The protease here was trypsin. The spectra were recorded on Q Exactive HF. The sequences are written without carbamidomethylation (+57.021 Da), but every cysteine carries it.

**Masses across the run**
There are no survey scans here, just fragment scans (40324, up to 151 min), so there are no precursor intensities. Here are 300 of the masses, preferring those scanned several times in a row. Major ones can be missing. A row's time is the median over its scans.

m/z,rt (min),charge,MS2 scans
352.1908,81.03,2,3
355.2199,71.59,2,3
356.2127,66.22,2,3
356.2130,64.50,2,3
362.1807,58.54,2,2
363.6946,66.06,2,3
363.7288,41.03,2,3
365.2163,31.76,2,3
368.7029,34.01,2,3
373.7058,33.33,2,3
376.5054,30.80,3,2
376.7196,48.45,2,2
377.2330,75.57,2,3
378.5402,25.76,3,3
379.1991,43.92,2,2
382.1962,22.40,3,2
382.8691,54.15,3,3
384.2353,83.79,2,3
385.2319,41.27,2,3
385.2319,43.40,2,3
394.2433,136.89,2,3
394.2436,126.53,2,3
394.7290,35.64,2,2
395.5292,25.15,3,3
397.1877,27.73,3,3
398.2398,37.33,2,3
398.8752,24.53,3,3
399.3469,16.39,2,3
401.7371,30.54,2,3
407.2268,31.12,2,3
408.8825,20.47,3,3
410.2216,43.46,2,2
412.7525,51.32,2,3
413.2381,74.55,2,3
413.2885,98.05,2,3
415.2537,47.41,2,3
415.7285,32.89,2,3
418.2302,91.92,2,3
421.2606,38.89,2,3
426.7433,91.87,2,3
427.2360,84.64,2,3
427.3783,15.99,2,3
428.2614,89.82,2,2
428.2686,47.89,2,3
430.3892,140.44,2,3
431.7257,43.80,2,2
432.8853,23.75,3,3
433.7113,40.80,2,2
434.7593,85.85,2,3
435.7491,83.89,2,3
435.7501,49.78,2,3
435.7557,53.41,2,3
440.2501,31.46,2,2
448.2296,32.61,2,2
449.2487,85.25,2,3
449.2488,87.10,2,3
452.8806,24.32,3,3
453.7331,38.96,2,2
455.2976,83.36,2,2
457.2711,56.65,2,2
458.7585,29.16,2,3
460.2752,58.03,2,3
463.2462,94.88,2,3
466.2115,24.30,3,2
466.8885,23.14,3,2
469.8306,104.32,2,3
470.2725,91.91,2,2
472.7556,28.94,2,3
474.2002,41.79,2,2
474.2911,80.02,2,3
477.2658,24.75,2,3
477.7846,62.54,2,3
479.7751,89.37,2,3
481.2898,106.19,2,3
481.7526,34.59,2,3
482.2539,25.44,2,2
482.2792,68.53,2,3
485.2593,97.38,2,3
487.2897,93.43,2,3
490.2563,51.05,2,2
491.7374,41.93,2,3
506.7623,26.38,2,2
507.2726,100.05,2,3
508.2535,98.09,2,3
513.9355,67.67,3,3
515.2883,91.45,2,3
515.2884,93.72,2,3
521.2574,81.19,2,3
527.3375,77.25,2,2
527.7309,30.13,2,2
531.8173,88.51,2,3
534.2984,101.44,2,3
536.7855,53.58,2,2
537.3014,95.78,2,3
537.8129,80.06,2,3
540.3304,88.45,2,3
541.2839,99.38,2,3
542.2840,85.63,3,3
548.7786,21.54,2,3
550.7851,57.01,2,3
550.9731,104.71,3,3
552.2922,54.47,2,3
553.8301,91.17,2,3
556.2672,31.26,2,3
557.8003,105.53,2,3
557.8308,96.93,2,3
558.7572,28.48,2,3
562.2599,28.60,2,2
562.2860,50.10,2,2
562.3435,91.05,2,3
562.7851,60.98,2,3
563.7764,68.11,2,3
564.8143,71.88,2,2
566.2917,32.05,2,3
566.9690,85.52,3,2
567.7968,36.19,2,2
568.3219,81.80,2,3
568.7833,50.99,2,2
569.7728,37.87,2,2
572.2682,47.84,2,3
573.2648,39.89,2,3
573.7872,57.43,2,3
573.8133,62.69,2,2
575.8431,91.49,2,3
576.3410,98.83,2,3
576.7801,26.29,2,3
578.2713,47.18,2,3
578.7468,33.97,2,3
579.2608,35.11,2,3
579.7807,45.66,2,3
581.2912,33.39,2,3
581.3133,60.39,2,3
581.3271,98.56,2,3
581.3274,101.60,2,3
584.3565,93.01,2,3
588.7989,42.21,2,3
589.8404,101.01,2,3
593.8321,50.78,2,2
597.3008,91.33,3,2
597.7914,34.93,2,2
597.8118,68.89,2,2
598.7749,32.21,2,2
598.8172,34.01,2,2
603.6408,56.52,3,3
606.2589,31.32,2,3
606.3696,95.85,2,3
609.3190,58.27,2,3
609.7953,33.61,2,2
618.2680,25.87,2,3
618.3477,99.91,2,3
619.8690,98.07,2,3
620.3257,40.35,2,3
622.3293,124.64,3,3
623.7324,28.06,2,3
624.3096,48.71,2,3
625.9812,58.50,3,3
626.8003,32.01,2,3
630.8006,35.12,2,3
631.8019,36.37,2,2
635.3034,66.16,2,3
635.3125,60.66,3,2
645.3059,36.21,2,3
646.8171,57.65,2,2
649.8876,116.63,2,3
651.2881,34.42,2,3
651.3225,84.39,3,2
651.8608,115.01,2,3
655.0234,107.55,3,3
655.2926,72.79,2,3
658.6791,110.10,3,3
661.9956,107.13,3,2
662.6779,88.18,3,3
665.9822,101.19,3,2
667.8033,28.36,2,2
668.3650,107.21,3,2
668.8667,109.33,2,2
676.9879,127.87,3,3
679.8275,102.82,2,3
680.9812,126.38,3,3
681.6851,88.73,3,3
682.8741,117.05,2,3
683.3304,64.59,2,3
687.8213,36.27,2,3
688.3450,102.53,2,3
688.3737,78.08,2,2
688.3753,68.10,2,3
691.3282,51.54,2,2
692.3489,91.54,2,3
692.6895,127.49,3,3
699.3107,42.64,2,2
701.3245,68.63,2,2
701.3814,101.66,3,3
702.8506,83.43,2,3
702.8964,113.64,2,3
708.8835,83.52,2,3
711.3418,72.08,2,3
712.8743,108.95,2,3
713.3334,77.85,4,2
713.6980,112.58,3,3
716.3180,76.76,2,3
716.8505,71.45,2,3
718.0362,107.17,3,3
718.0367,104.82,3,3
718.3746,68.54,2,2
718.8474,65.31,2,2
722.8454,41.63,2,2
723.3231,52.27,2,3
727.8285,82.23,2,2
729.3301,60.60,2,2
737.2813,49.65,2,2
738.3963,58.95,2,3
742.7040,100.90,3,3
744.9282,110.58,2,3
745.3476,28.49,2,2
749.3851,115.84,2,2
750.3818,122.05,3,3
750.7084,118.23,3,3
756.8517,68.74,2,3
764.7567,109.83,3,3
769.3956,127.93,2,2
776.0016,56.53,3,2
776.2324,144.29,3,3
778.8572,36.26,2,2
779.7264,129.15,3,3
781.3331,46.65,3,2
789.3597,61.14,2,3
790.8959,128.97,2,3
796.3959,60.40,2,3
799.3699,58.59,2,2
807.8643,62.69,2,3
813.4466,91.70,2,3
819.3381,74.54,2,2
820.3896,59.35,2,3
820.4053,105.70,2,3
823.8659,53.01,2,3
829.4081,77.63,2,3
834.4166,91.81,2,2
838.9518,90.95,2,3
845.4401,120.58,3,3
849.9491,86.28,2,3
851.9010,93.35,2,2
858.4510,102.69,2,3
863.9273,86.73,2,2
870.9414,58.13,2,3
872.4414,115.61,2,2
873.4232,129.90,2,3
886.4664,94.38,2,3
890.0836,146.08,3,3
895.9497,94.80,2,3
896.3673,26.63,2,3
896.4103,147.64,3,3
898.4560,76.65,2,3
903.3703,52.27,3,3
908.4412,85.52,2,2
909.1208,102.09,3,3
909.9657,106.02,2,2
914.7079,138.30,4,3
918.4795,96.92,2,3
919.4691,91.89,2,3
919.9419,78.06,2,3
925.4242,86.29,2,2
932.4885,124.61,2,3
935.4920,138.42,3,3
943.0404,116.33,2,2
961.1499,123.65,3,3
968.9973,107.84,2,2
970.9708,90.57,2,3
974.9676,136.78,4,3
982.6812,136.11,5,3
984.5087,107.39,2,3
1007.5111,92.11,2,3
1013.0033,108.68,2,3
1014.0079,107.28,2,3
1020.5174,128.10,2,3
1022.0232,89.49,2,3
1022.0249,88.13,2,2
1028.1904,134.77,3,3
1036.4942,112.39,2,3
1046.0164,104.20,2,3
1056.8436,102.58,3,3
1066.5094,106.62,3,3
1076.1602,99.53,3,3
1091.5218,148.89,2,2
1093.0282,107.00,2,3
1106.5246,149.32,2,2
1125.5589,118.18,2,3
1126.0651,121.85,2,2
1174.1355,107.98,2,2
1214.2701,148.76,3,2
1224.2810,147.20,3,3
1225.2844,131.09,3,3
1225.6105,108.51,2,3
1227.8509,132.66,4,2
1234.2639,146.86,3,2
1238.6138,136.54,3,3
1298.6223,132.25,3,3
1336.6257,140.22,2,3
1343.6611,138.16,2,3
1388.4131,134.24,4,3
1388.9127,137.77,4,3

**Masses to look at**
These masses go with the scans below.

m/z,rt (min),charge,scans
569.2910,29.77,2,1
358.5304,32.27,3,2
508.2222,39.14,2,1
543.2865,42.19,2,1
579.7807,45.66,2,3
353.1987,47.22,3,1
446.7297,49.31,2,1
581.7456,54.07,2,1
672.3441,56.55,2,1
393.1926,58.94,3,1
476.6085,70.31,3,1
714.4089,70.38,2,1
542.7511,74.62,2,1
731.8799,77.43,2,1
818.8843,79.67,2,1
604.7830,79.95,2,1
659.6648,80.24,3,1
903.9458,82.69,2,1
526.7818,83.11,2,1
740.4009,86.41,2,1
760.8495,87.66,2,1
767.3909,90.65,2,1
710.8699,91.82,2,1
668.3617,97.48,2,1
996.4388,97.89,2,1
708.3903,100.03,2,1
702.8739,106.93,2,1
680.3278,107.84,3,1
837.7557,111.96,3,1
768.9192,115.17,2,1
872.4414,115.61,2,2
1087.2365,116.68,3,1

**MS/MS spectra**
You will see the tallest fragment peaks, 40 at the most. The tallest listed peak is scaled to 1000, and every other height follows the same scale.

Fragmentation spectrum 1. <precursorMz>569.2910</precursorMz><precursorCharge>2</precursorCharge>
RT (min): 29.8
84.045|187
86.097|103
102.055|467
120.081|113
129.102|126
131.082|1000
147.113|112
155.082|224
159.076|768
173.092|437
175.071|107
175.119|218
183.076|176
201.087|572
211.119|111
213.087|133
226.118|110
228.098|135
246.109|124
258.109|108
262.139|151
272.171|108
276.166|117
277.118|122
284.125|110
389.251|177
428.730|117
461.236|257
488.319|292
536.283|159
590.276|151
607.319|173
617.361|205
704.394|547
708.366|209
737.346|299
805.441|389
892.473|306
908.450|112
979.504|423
Likeliest peptide: SASSTSEVITR (99%)
Fragment assignments: 175.119 (y1), 276.166 (y2), 389.251 (y3), 488.319 (y4), 617.361 (y5), 704.394 (y6), 805.441 (y7), 892.473 (y8), 979.504 (y9), 159.076 (b2), 246.109 (b3), 228.098 (b3-H2O), 131.082 (a2), 175.071 (int SS), 84.045 (imm E-H2O), 86.097 (imm L/I), 102.055 (imm E)

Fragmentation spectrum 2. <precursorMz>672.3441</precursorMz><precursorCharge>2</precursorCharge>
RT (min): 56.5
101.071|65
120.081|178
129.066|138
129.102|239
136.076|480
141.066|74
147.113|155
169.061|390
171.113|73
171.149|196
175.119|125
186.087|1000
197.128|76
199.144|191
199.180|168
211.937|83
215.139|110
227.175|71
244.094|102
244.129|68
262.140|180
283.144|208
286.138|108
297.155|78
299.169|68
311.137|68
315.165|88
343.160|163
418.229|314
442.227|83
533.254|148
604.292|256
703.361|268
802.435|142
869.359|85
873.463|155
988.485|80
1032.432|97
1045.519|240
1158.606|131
Likeliest peptide: GQLGDAVVADGVDK (99%)
Fragment assignments: 147.113 (y1), 262.140 (y2), 418.229 (y4), 533.254 (y5), 604.292 (y6), 703.361 (y7), 802.435 (y8), 873.463 (y9), 988.485 (y10), 1045.519 (y11), 1158.606 (y12), 186.087 (b2), 299.169 (b3), 129.102 (y1-H2O), 244.129 (y2-H2O), 169.061 (b2-NH3), 171.113 (int LG), 171.149 (int VV-CO), 199.144 (int VV), 244.094 (int GDA), 286.138 (int LGD), 343.160 (int GDAV), 101.071 (imm Q)

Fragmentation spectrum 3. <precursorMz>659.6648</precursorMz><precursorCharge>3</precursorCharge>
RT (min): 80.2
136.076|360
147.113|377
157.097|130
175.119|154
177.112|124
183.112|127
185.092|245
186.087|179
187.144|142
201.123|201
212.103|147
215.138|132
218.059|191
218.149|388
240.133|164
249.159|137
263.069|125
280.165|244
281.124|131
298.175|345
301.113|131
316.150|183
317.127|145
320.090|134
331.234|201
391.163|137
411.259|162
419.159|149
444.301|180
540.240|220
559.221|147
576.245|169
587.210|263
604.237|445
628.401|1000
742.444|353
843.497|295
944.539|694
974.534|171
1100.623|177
Likeliest peptide: ANDM(+15.99)GVICGVTTNPSLIAK (99%)
Fragment assignments: 147.113 (y1), 218.149 (y2), 331.234 (y3), 628.401 (y6), 742.444 (y7), 843.497 (y8), 944.539 (y9), 1100.623 (y11), 186.087 (b2), 301.113 (b3), 604.237 (b6), 201.123 (y2-NH3), 540.240 (b6-CH4SO), 587.210 (b6-NH3), 576.245 (a6), 157.097 (int GV), 185.092 (int PS), 212.103 (int NP), 218.059 (int CG), 263.069 (int DM(+15.99)), 280.165 (int PSL-H2O), 298.175 (int PSL), 317.127 (int CGV), 320.090 (int DM(+15.99)G), 411.259 (int PSLI), 419.159 (int DM(+15.99)GV)

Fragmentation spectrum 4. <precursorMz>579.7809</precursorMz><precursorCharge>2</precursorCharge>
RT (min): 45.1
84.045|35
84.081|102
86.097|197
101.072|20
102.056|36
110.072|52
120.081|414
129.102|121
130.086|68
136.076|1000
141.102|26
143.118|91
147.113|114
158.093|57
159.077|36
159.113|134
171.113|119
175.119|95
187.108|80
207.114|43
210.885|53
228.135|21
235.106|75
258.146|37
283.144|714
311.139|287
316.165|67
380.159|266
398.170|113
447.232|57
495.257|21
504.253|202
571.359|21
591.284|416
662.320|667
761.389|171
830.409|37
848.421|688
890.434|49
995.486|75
Likeliest peptide: YFSVASGGGTGR (99%)
Fragment assignments: 175.119 (y1), 447.232 (y5), 504.253 (y6), 591.284 (y7), 662.320 (y8), 761.389 (y9), 848.421 (y10), 995.486 (y11), 311.139 (b2), 398.170 (b3), 158.093 (y1-NH3), 316.165 (y3-NH3), 830.409 (y10-H2O), 380.159 (b3-H2O), 283.144 (a2), 143.118 (int VA-CO), 159.077 (int AS), 159.113 (int SV-CO), 171.113 (int VA), 187.108 (int SV), 207.114 (int FS-CO), 235.106 (int FS), 258.146 (int SVA), 120.081 (imm F), 136.076 (imm Y)

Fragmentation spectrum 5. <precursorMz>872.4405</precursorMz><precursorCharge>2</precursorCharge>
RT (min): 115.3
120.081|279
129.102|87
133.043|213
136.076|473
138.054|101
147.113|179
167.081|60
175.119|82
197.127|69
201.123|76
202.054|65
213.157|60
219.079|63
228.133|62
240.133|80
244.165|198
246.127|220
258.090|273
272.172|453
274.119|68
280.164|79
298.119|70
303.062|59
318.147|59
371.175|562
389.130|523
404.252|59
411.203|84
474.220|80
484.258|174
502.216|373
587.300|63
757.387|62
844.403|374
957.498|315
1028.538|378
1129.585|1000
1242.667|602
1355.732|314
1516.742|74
Likeliest peptide: MPCLITALSELNEPR (99%)
Fragment assignments: 175.119 (y1), 272.172 (y2), 757.387 (y6), 957.498 (y8), 1028.538 (y9), 1129.585 (y10), 1242.667 (y11), 389.130 (b3), 502.216 (b4), 474.220 (a4), 201.123 (int LS), 228.133 (int LN), 246.127 (int CL-CO), 258.090 (int PC), 274.119 (int CL), 371.175 (int PCL), 484.258 (int PCLI), 133.043 (imm C(cam))

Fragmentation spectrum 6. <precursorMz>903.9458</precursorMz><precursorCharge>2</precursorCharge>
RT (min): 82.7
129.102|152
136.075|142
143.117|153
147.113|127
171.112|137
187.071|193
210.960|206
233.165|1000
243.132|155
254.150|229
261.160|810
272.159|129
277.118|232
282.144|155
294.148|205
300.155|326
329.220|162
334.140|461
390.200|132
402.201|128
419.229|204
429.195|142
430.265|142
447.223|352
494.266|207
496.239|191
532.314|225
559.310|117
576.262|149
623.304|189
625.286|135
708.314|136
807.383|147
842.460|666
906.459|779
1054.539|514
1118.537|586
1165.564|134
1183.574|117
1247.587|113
Likeliest peptide: LFEGIEPDPSVETVM(+15.99)K (99%)
Fragment assignments: 147.113 (y1), 294.148 (y2), 494.266 (y4), 623.304 (y5), 906.459 (y8), 1118.537 (y10), 1247.587 (y11), 261.160 (b2), 390.200 (b3), 447.223 (b4), 129.102 (y1-H2O), 277.118 (y2-NH3), 329.220 (y3-CH4SO), 430.265 (y4-CH4SO), 559.310 (y5-CH4SO), 842.460 (y8-CH4SO), 1054.539 (y10-CH4SO), 1183.574 (y11-CH4SO), 233.165 (a2), 419.229 (a4), 143.117 (int GI-CO), 171.112 (int GI), 187.071 (int EG), 243.132 (int IE), 282.144 (int EGI-H2O), 300.155 (int EGI), 334.140 (int FEG), 429.195 (int EGIE), 496.239 (int PDPSV), 625.286 (int PDPSVE)

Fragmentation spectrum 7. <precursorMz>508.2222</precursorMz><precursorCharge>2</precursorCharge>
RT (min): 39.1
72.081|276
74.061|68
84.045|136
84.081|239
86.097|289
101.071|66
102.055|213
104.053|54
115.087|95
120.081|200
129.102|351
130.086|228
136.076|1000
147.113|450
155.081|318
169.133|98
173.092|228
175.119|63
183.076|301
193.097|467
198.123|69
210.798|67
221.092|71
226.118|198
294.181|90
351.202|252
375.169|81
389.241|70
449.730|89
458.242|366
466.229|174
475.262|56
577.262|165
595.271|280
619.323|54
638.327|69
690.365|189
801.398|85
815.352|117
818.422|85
Likeliest peptide: EAGYEDGFK (99%)
Fragment assignments: 147.113 (y1), 294.181 (y2), 351.202 (y3), 466.229 (y4), 595.271 (y5), 815.352 (y7), 129.102 (y1-H2O), 130.086 (y1-NH3), 577.262 (y5-H2O), 183.076 (b2-H2O), 102.055 (a1), 173.092 (a2), 193.097 (int GY-CO), 221.092 (int GY), 84.045 (imm E-H2O), 84.081 (imm K-NH3), 120.081 (imm F), 136.076 (imm Y)

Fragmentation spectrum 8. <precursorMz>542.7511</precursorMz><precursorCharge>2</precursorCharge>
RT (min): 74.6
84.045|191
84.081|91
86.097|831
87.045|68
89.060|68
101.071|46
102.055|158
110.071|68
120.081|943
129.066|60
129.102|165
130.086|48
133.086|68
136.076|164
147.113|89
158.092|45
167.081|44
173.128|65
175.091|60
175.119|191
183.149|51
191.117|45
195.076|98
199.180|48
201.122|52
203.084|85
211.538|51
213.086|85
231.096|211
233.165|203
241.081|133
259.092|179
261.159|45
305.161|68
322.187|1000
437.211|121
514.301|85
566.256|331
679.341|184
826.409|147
Likeliest peptide: EEFIEDFR (99%)
Fragment assignments: 175.119 (y1), 322.187 (y2), 437.211 (y3), 566.256 (y4), 679.341 (y5), 826.409 (y6), 259.092 (b2), 158.092 (y1-NH3), 305.161 (y2-NH3), 241.081 (b2-H2O), 102.055 (a1), 231.096 (a2), 233.165 (int FI-CO), 261.159 (int FI), 84.045 (imm E-H2O), 86.097 (imm L/I), 120.081 (imm F)

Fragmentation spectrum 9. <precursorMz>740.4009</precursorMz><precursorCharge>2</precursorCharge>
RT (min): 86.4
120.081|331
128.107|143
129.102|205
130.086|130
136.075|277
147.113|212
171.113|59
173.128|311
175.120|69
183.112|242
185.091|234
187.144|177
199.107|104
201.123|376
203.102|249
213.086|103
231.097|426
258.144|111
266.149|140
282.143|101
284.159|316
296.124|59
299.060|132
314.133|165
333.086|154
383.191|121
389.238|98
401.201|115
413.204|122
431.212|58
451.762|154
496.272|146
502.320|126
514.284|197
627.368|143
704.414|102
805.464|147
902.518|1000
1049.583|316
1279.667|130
Likeliest peptide: VTTEFPTTTLLEK (99%)
Fragment assignments: 147.113 (y1), 389.238 (y3), 502.320 (y4), 704.414 (y6), 805.464 (y7), 902.518 (y8), 451.762 (y8 2+), 1049.583 (y9), 1279.667 (y11), 201.123 (b2), 431.212 (b4), 129.102 (y1-H2O), 130.086 (y1-NH3), 258.144 (y2-H2O), 183.112 (b2-H2O), 284.159 (b3-H2O), 413.204 (b4-H2O), 173.128 (a2), 171.113 (int PT-CO), 185.091 (int TT-H2O), 199.107 (int PT), 203.102 (int TT), 213.086 (int TE-H2O), 231.097 (int TE), 401.201 (int PTTT), 514.284 (int PTTTL), 627.368 (int PTTTLL), 120.081 (imm F)

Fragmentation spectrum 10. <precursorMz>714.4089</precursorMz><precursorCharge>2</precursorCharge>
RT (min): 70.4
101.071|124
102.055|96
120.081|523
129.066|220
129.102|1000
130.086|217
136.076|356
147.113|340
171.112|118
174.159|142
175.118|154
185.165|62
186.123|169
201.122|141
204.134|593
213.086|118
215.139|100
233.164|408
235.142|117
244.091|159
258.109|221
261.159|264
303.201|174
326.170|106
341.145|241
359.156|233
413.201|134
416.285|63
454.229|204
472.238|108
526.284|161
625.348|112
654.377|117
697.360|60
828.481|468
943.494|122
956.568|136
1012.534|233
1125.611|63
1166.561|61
Likeliest peptide: GAETLKPSIDLVGK (99%)
Fragment assignments: 147.113 (y1), 204.134 (y2), 303.201 (y3), 416.285 (y4), 828.481 (y8), 956.568 (y9), 129.066 (b2), 258.109 (b3), 359.156 (b4), 472.238 (b5), 1012.534 (b10), 1125.611 (b11), 129.102 (y1-H2O), 130.086 (y1-NH3), 186.123 (y2-H2O), 341.145 (b4-H2O), 454.229 (b5-H2O), 101.071 (a2), 201.122 (int SI), 215.139 (int TL), 413.201 (int PSID), 526.284 (int PSIDL), 625.348 (int PSIDLV), 102.055 (imm E)

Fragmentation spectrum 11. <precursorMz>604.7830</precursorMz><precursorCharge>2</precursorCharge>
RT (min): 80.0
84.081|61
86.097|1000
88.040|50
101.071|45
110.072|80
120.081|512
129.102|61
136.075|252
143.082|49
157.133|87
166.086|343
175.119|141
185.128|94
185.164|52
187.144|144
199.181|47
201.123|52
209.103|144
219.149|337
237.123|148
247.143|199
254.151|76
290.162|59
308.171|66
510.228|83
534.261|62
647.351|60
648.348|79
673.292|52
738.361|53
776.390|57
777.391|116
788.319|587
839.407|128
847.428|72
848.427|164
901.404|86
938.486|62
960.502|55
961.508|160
Likeliest peptide: HAVSDYDIAAF (99%)
Fragment assignments: 166.086 (y1), 237.123 (y2), 209.103 (b2), 308.171 (b3), 510.228 (b5), 673.292 (b6), 788.319 (b7), 901.404 (b8), 290.162 (b3-H2O), 143.082 (int AA), 157.133 (int IA-CO), 185.128 (int IA), 86.097 (imm L/I), 88.040 (imm D), 110.072 (imm H), 120.081 (imm F), 136.075 (imm Y)

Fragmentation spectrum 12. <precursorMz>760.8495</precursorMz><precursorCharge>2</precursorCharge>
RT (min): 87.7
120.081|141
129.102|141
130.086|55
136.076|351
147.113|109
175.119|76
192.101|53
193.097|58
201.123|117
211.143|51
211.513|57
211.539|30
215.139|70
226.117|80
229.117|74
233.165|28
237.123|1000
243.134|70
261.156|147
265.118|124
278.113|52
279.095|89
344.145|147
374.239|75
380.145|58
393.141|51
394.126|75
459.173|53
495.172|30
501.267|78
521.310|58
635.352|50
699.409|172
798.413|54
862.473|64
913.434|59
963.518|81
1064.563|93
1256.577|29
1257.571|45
Likeliest peptide: TYDDLDYNFLNK (99%)
Fragment assignments: 147.113 (y1), 261.156 (y2), 374.239 (y3), 521.310 (y4), 635.352 (y5), 798.413 (y6), 913.434 (y7), 1256.577 (y10), 265.118 (b2), 380.145 (b3), 495.172 (b4), 129.102 (y1-H2O), 130.086 (y1-NH3), 237.123 (a2), 201.123 (int DL-CO), 229.117 (int DL), 278.113 (int YN), 279.095 (int YD), 344.145 (int DDL), 393.141 (int DYN), 394.126 (int YDD), 459.173 (int DDLD), 120.081 (imm F), 136.076 (imm Y)

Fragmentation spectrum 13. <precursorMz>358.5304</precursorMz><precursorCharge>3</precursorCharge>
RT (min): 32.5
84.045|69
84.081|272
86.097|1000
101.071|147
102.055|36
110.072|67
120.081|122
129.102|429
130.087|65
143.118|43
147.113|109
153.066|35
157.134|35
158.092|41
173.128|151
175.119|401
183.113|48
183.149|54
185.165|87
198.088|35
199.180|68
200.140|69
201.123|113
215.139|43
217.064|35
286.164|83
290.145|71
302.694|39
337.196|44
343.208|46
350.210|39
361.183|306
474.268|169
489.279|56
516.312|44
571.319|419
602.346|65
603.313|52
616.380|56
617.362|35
Likeliest peptide: M(+15.99)NIKPLADR (99%)
Fragment assignments: 175.119 (y1), 290.145 (y2), 361.183 (y3), 474.268 (y4), 571.319 (y5), 286.164 (y5 2+), 350.210 (y6 2+), 158.092 (y1-NH3), 198.088 (b2-CH4SO), 337.196 (parent-CH4SO 3+), 84.081 (imm K-NH3), 86.097 (imm L/I)

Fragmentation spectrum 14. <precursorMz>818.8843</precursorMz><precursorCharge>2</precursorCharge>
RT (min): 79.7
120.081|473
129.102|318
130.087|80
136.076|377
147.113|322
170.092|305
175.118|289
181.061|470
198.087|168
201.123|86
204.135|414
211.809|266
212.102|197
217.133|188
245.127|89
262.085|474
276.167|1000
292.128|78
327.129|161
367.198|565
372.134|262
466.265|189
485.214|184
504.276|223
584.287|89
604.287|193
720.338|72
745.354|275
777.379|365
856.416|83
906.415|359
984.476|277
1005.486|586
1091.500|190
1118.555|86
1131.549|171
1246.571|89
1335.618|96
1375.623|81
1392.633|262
Likeliest peptide: FPGGCIVEGTDLDTR (99%)
Fragment assignments: 175.118 (y1), 276.167 (y2), 504.276 (y4), 720.338 (y6), 777.379 (y7), 906.415 (y8), 1005.486 (y9), 1118.555 (y10), 1335.618 (y12), 1392.633 (y13), 745.354 (y14 2+), 245.127 (b2), 1246.571 (b12), 1375.623 (y13-NH3), 217.133 (a2), 212.102 (int PGG), 372.134 (int PGGC), 485.214 (int PGGCI), 584.287 (int PGGCIV), 120.081 (imm F)

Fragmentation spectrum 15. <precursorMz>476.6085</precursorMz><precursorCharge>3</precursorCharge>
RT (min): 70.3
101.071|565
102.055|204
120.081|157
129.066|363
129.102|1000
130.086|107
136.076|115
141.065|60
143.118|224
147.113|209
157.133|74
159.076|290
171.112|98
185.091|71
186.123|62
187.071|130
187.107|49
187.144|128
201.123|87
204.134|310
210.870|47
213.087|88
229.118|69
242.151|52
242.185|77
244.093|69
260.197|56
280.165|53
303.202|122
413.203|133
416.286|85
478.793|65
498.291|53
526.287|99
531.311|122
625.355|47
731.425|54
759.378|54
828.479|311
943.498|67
The same neutral mass as scan 10, in a different charge state and at about the same time. The peaks in common include scan 10's b2, y1, y2, y3, y4 and y8.
Likeliest peptide: GAETLKPSIDLVGK (99%)
Fragment assignments: 147.113 (y1), 204.134 (y2), 303.202 (y3), 416.286 (y4), 531.311 (y5), 731.425 (y7), 828.479 (y8), 478.793 (y9 2+), 129.066 (b2), 129.102 (y1-H2O), 130.086 (y1-NH3), 186.123 (y2-H2O), 187.107 (y2-NH3), 101.071 (a2), 413.203 (int PSID), 526.287 (int PSIDL), 625.355 (int PSIDLV), 102.055 (imm E)

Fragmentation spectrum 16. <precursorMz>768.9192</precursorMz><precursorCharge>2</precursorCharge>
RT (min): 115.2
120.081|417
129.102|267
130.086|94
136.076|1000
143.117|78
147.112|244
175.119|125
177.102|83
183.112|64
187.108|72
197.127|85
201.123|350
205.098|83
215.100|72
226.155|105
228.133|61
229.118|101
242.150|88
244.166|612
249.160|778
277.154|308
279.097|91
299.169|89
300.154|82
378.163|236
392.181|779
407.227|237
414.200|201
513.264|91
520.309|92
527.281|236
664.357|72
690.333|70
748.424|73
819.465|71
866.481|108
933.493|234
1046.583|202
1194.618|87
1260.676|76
Likeliest peptide: IYDVLNALDLYPK (99%)
Fragment assignments: 147.112 (y1), 244.166 (y2), 407.227 (y3), 520.309 (y4), 748.424 (y6), 819.465 (y7), 933.493 (y8), 1046.583 (y9), 1260.676 (y11), 277.154 (b2), 392.181 (b3), 129.102 (y1-H2O), 130.086 (y1-NH3), 226.155 (y2-H2O), 249.160 (a2), 187.108 (int DV-CO), 201.123 (int LD-CO), 215.100 (int DV), 228.133 (int LN), 229.118 (int LD), 279.097 (int YD), 299.169 (int LNA), 300.154 (int ALD), 378.163 (int YDV), 414.200 (int NALD), 136.076 (imm Y)

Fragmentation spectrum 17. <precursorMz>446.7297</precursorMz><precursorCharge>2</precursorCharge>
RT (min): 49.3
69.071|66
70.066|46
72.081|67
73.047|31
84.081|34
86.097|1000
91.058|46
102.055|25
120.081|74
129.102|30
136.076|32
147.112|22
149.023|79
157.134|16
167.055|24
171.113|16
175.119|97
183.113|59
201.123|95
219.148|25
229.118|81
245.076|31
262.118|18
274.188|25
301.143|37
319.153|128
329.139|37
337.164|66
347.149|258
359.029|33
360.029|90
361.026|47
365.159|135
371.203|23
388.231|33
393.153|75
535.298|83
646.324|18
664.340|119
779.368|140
Likeliest peptide: IDEFNVR (95%)
Fragment assignments: 175.119 (y1), 274.188 (y2), 388.231 (y3), 535.298 (y4), 664.340 (y5), 779.368 (y6), 229.118 (b2), 371.203 (y3-NH3), 646.324 (y5-H2O), 201.123 (a2), 245.076 (int DE), 262.118 (int FN), 72.081 (imm V), 86.097 (imm L/I), 102.055 (imm E), 120.081 (imm F)

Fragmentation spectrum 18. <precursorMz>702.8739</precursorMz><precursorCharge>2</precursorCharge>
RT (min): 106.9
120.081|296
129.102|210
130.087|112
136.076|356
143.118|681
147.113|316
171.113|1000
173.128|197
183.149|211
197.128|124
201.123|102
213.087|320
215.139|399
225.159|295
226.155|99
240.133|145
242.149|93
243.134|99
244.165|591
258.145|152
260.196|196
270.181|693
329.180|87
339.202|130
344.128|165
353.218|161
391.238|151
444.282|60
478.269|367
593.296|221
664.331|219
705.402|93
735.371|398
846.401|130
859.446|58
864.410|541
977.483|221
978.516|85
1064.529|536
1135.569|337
Likeliest peptide: GLVSAIEAADTMVK (99%)
Fragment assignments: 147.113 (y1), 478.269 (y4), 593.296 (y5), 664.331 (y6), 735.371 (y7), 864.410 (y8), 1135.569 (y11), 171.113 (b2), 270.181 (b3), 129.102 (y1-H2O), 130.087 (y1-NH3), 846.401 (y8-H2O), 339.202 (b4-H2O), 143.118 (a2), 215.139 (int IE-CO), 240.133 (int VSA-H2O), 243.134 (int IE), 258.145 (int VSA)

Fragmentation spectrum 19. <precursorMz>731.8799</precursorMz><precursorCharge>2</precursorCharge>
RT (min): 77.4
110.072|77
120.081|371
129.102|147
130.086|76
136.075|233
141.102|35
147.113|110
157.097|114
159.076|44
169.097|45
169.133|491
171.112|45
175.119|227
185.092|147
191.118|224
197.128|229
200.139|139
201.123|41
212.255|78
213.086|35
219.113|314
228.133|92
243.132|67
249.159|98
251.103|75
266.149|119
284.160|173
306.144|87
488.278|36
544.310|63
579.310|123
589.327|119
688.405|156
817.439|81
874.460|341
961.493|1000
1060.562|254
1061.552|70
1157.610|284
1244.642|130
Likeliest peptide: FASPVSGEVTAIER (99%)
Fragment assignments: 175.119 (y1), 488.278 (y4), 589.327 (y5), 688.405 (y6), 817.439 (y7), 961.493 (y9), 1060.562 (y10), 1157.610 (y11), 579.310 (y11 2+), 1244.642 (y12), 219.113 (b2), 306.144 (b3), 191.118 (a2), 157.097 (int SP-CO), 159.076 (int AS), 169.133 (int PV-CO), 185.092 (int SP), 197.128 (int PV), 201.123 (int VT), 243.132 (int IE), 266.149 (int SPV-H2O), 284.160 (int SPV), 120.081 (imm F), 1061.552 (y10 isotope)

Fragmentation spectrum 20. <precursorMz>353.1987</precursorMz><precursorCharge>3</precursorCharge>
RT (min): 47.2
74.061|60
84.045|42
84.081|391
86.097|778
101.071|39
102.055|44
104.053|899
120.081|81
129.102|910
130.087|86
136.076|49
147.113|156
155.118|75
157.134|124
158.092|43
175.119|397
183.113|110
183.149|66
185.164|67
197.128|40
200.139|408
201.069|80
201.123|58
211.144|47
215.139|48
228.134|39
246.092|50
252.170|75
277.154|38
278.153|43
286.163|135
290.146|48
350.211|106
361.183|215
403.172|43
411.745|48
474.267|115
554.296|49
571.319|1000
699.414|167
Compared with scan 13, this peptide measures about 16.00 Da lighter. The peaks in common include that scan's y1, y2, y3, y4, y5, y5 2+ and y6 2+.
Likeliest peptide: MNIKPLADR (99%)
Fragment assignments: 175.119 (y1), 290.146 (y2), 361.183 (y3), 474.267 (y4), 571.319 (y5), 286.163 (y5 2+), 699.414 (y6), 350.211 (y6 2+), 246.092 (b2), 158.092 (y1-NH3), 554.296 (y5-NH3), 183.149 (int PL-CO), 200.139 (int NI-CO), 211.144 (int PL), 228.134 (int NI), 84.081 (imm K-NH3), 86.097 (imm L/I), 104.053 (imm M)

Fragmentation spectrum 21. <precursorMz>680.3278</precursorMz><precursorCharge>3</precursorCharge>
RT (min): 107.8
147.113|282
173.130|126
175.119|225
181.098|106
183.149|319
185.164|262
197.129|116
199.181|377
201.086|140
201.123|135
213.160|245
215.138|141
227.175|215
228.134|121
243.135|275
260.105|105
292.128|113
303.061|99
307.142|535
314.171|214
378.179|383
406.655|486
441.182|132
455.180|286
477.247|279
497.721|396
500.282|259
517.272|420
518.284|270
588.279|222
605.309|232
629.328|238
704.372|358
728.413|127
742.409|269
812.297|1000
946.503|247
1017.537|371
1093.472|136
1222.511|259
Likeliest peptide: VCEGHDNPIAELVQVACK (99%)
Fragment assignments: 147.113 (y1), 307.142 (y2), 378.179 (y3), 477.247 (y4), 605.309 (y5), 704.372 (y6), 946.503 (y8), 1017.537 (y9), 260.105 (b2), 812.297 (b7), 406.655 (b7 2+), 455.180 (b8 2+), 1093.472 (b10), 1222.511 (b11), 588.279 (y5-NH3), 185.164 (int LV-CO), 201.086 (int AE), 213.160 (int LV), 215.138 (int EL-CO), 228.134 (int VQ), 243.135 (int EL), 314.171 (int IAE)

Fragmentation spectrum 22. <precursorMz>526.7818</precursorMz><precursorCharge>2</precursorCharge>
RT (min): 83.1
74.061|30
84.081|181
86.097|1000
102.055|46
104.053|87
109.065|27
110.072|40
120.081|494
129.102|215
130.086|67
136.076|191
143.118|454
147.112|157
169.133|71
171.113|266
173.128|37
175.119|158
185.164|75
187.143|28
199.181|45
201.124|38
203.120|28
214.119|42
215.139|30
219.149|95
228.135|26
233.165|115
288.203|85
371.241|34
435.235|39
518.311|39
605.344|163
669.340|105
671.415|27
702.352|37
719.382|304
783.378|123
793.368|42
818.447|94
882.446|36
Likeliest peptide: GLVNSFLM(+15.99)R (99%)
Fragment assignments: 175.119 (y1), 435.235 (y3), 669.340 (y5), 783.378 (y6), 882.446 (y7), 171.113 (b2), 371.241 (y3-CH4SO), 518.311 (y4-CH4SO), 605.344 (y5-CH4SO), 719.382 (y6-CH4SO), 818.447 (y7-CH4SO), 143.118 (a2), 214.119 (int VN), 86.097 (imm L/I), 104.053 (imm M), 120.081 (imm F)

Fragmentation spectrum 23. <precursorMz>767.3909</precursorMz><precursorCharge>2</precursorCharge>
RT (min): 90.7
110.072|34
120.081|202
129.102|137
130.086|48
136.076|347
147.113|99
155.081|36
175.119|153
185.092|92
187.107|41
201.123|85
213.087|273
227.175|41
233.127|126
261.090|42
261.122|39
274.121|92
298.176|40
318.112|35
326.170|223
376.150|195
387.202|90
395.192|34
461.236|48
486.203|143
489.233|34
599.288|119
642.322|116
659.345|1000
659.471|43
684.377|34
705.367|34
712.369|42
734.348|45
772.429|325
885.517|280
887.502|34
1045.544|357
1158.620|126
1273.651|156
Likeliest peptide: YPDLCLLPSAQTR (99%)
Fragment assignments: 175.119 (y1), 659.345 (y6), 772.429 (y7), 885.517 (y8), 1045.544 (y9), 1158.620 (y10), 1273.651 (y11), 261.122 (b2), 376.150 (b3), 489.233 (b4), 387.202 (y3-NH3), 642.322 (y6-NH3), 233.127 (a2), 461.236 (a4), 185.092 (int PS), 213.087 (int PD), 227.175 (int LL), 274.121 (int LC), 298.176 (int LPS), 326.170 (int PDL), 486.203 (int PDLC), 599.288 (int PDLCL), 712.369 (int PDLCLL), 136.076 (imm Y)

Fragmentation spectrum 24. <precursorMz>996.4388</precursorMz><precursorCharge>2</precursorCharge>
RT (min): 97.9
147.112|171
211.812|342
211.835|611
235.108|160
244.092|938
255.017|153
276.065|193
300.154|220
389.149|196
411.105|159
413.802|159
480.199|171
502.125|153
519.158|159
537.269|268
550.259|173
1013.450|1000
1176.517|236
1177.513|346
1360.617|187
Likeliest peptide: DQCDIALYPESYFQDK (90%)
Fragment assignments: 147.112 (y1), 537.269 (y4), 1013.450 (y8), 1176.517 (y9), 1360.617 (y11), 244.092 (b2), 519.158 (b4), 502.125 (b4-NH3), 276.065 (int CD), 300.154 (int DIA), 389.149 (int CDI)

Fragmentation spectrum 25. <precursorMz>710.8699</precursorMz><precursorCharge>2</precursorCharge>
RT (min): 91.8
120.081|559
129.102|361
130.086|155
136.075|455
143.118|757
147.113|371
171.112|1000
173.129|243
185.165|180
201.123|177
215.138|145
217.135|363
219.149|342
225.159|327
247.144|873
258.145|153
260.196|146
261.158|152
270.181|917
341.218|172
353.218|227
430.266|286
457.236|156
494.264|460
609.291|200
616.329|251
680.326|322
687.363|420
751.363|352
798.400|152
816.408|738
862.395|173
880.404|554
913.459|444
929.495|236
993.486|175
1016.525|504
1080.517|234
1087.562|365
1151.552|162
Against scan 18, this peptide measures about 15.99 Da heavier. Shared peaks include scan 18's b2, b3 and y1. Shifted by that mass: scan 18's y4 to 494.264, y5 to 609.291, y6 to 680.326, y7 to 751.363, y8 to 880.404.
Likeliest peptide: GLVSAIEAADTM(+15.99)VK (90%); or GLVASIEAADTM(+15.99)VK (5%)
The order of two neighbouring residues is in doubt.
Fragment assignments, taking the likeliest candidate: 147.113 (y1), 494.264 (y4), 609.291 (y5), 680.326 (y6), 751.363 (y7), 880.404 (y8), 993.486 (y9), 1151.552 (y11), 171.112 (b2), 270.181 (b3), 129.102 (y1-H2O), 130.086 (y1-NH3), 430.266 (y4-CH4SO), 616.329 (y6-CH4SO), 687.363 (y7-CH4SO), 816.408 (y8-CH4SO), 862.395 (y8-H2O), 929.495 (y9-CH4SO), 1087.562 (y11-CH4SO), 143.118 (a2), 258.145 (int VSA)

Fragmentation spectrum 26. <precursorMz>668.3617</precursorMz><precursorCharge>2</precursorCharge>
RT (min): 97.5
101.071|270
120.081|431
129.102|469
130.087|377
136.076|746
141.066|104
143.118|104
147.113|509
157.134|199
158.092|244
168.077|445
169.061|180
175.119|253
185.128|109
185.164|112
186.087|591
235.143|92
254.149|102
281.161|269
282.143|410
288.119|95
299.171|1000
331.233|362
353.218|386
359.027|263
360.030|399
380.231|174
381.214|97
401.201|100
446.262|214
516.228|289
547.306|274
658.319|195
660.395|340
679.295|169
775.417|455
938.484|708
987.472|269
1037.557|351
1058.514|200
Likeliest peptide: not identified

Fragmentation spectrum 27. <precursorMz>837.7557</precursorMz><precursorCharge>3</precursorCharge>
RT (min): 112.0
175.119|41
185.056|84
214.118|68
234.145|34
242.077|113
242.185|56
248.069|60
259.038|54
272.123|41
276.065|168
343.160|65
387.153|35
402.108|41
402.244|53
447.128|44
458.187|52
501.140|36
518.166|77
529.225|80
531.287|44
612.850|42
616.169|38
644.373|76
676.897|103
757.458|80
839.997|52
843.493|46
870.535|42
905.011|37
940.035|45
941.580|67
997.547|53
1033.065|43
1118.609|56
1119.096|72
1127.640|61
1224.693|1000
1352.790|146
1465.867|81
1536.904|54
Likeliest peptide: DCGNADAEAAALKPGEALLLENLR (99%)
Fragment assignments: 175.119 (y1), 402.244 (y3), 531.287 (y4), 644.373 (y5), 757.458 (y6), 870.535 (y7), 941.580 (y8), 1127.640 (y10), 1224.693 (y11), 612.850 (y11 2+), 1352.790 (y12), 676.897 (y12 2+), 1465.867 (y13), 1536.904 (y14), 839.997 (y16 2+), 940.035 (y18 2+), 997.547 (y19 2+), 1033.065 (y20 2+), 1118.609 (y22 2+), 276.065 (b2), 447.128 (b4), 518.166 (b5), 501.140 (b5-NH3), 616.169 (b6-NH3), 248.069 (a2), 214.118 (int AAA), 242.185 (int LK), 272.123 (int AEA), 343.160 (int AEAA), 387.153 (int ADAE), 1119.096 (y22 2+ isotope)

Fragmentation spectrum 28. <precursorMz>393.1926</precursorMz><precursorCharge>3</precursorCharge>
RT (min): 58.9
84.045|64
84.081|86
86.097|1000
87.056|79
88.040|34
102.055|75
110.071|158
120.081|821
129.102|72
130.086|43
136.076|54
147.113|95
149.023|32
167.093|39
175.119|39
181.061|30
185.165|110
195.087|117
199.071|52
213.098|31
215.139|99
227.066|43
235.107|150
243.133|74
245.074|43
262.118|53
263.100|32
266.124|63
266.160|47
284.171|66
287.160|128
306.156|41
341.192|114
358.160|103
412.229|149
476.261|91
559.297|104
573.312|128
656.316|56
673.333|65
Likeliest peptide: IEDFNFAGHK (99%)
Fragment assignments: 147.113 (y1), 284.171 (y2), 341.192 (y3), 412.229 (y4), 559.297 (y5), 243.133 (b2), 358.160 (b3), 129.102 (y1-H2O), 130.086 (y1-NH3), 266.160 (y2-H2O), 656.316 (y6-NH3), 215.139 (a2), 167.093 (int GH-CO), 195.087 (int GH), 227.066 (int ED-H2O), 235.107 (int DF-CO), 245.074 (int ED), 262.118 (int FN), 263.100 (int DF), 266.124 (int AGH), 84.045 (imm E-H2O), 84.081 (imm K-NH3), 86.097 (imm L/I), 87.056 (imm N), 88.040 (imm D), 102.055 (imm E), 110.071 (imm H), 120.081 (imm F)

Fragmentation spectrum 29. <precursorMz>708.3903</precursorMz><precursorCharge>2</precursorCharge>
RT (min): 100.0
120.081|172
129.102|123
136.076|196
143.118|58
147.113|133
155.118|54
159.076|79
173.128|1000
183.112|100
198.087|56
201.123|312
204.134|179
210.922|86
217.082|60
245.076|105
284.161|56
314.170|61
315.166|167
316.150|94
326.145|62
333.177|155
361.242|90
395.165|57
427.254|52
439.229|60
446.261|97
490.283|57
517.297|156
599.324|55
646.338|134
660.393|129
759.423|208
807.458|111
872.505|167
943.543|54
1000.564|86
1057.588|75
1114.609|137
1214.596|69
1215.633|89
Likeliest peptide: ISTGGGALLEAIEGK (99%)
Fragment assignments: 147.113 (y1), 204.134 (y2), 333.177 (y3), 446.261 (y4), 517.297 (y5), 646.338 (y6), 759.423 (y7), 872.505 (y8), 943.543 (y9), 1000.564 (y10), 1057.588 (y11), 1114.609 (y12), 201.123 (b2), 129.102 (y1-H2O), 315.166 (y3-H2O), 316.150 (y3-NH3), 599.324 (y13-H2O 2+), 183.112 (b2-H2O), 284.161 (b3-H2O), 173.128 (a2), 159.076 (int TG), 314.170 (int LEA), 427.254 (int ALLE)

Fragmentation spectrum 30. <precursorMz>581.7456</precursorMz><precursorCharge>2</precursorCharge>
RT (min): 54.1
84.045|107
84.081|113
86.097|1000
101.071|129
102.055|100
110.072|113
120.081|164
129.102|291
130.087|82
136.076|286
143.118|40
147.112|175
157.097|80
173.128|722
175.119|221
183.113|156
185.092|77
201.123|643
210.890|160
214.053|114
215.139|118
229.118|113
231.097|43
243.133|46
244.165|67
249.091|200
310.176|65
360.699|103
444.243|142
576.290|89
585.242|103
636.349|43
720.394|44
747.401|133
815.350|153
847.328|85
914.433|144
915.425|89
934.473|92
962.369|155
Likeliest peptide: TVDFDYCSR (99%)
Fragment assignments: 175.119 (y1), 585.242 (y4), 847.328 (y6), 962.369 (y7), 201.123 (b2), 183.113 (b2-H2O), 173.128 (a2), 120.081 (imm F), 136.076 (imm Y)

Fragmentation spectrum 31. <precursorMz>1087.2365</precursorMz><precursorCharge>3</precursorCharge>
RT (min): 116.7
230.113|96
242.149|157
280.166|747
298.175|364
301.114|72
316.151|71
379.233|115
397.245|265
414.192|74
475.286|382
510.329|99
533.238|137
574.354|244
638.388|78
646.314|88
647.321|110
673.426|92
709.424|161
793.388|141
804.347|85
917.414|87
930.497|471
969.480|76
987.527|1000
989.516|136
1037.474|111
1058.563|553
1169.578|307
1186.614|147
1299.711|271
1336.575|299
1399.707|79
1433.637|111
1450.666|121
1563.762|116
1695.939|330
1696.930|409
Likeliest peptide: VGM(+15.99)TQIFNEDGQLIPVTVLQAGPCVVTQVK selected as M+2 (90%)
Fragment assignments: 475.286 (y4), 574.354 (y5), 673.426 (y6), 930.497 (y8), 987.527 (y9), 1058.563 (y10), 1186.614 (y11), 1299.711 (y12), 1695.939 (y16), 533.238 (b5), 646.314 (b6), 793.388 (b7), 1336.575 (b12), 230.113 (int TQ), 242.149 (int QI), 280.166 (int PVT-H2O), 298.175 (int PVT), 301.114 (int DGQ), 397.245 (int PVTV), 414.192 (int DGQL), 510.329 (int PVTVL), 638.388 (int PVTVLQ), 647.321 (b6 isotope), 1696.930 (y16 isotope)

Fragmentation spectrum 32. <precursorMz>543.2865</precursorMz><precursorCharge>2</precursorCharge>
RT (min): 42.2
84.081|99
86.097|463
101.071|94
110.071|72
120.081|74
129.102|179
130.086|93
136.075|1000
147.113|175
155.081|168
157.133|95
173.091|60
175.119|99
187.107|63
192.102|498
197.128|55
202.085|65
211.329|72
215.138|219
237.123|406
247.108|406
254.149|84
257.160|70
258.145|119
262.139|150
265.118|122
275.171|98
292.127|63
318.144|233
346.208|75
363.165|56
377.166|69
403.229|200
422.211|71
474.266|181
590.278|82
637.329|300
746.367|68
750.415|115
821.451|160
Likeliest peptide: YTAIYAGAQK (99%)
Fragment assignments: 147.113 (y1), 275.171 (y2), 346.208 (y3), 403.229 (y4), 474.266 (y5), 637.329 (y6), 750.415 (y7), 821.451 (y8), 265.118 (b2), 129.102 (y1-H2O), 130.086 (y1-NH3), 257.160 (y2-H2O), 258.145 (y2-NH3), 247.108 (b2-H2O), 318.144 (b3-H2O), 237.123 (a2), 155.081 (int TA-H2O), 173.091 (int TA), 292.127 (int YAG), 363.165 (int YAGA), 84.081 (imm K-NH3), 86.097 (imm L/I), 101.071 (imm Q), 136.075 (imm Y)

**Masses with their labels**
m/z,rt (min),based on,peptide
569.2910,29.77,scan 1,SASSTSEVITR
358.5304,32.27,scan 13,M(+15.99)NIKPLADR
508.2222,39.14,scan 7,EAGYEDGFK
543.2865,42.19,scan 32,YTAIYAGAQK
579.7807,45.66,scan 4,YFSVASGGGTGR
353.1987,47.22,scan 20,MNIKPLADR
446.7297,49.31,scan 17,IDEFNVR
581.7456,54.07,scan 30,TVDFDYCSR
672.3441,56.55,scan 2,GQLGDAVVADGVDK
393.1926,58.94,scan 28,IEDFNFAGHK
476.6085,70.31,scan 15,GAETLKPSIDLVGK
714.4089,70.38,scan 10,GAETLKPSIDLVGK
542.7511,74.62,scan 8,EEFIEDFR
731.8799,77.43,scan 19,FASPVSGEVTAIER
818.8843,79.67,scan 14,FPGGCIVEGTDLDTR
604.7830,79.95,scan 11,HAVSDYDIAAF
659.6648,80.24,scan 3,ANDM(+15.99)GVICGVTTNPSLIAK
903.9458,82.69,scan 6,LFEGIEPDPSVETVM(+15.99)K
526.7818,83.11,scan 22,GLVNSFLM(+15.99)R
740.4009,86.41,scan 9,VTTEFPTTTLLEK
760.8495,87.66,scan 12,TYDDLDYNFLNK
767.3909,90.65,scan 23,YPDLCLLPSAQTR
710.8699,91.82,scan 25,GLVSAIEAADTM(+15.99)VK
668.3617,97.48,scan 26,no label
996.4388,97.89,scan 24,DQCDIALYPESYFQDK
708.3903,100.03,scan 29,ISTGGGALLEAIEGK
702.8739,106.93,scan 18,GLVSAIEAADTMVK
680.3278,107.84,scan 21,VCEGHDNPIAELVQVACK
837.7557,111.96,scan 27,DCGNADAEAAALKPGEALLLENLR
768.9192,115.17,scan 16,IYDVLNALDLYPK
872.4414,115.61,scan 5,MPCLITALSELNEPR
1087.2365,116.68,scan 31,VGM(+15.99)TQIFNEDGQLIPVTVLQAGPCVVTQVK selected as M+2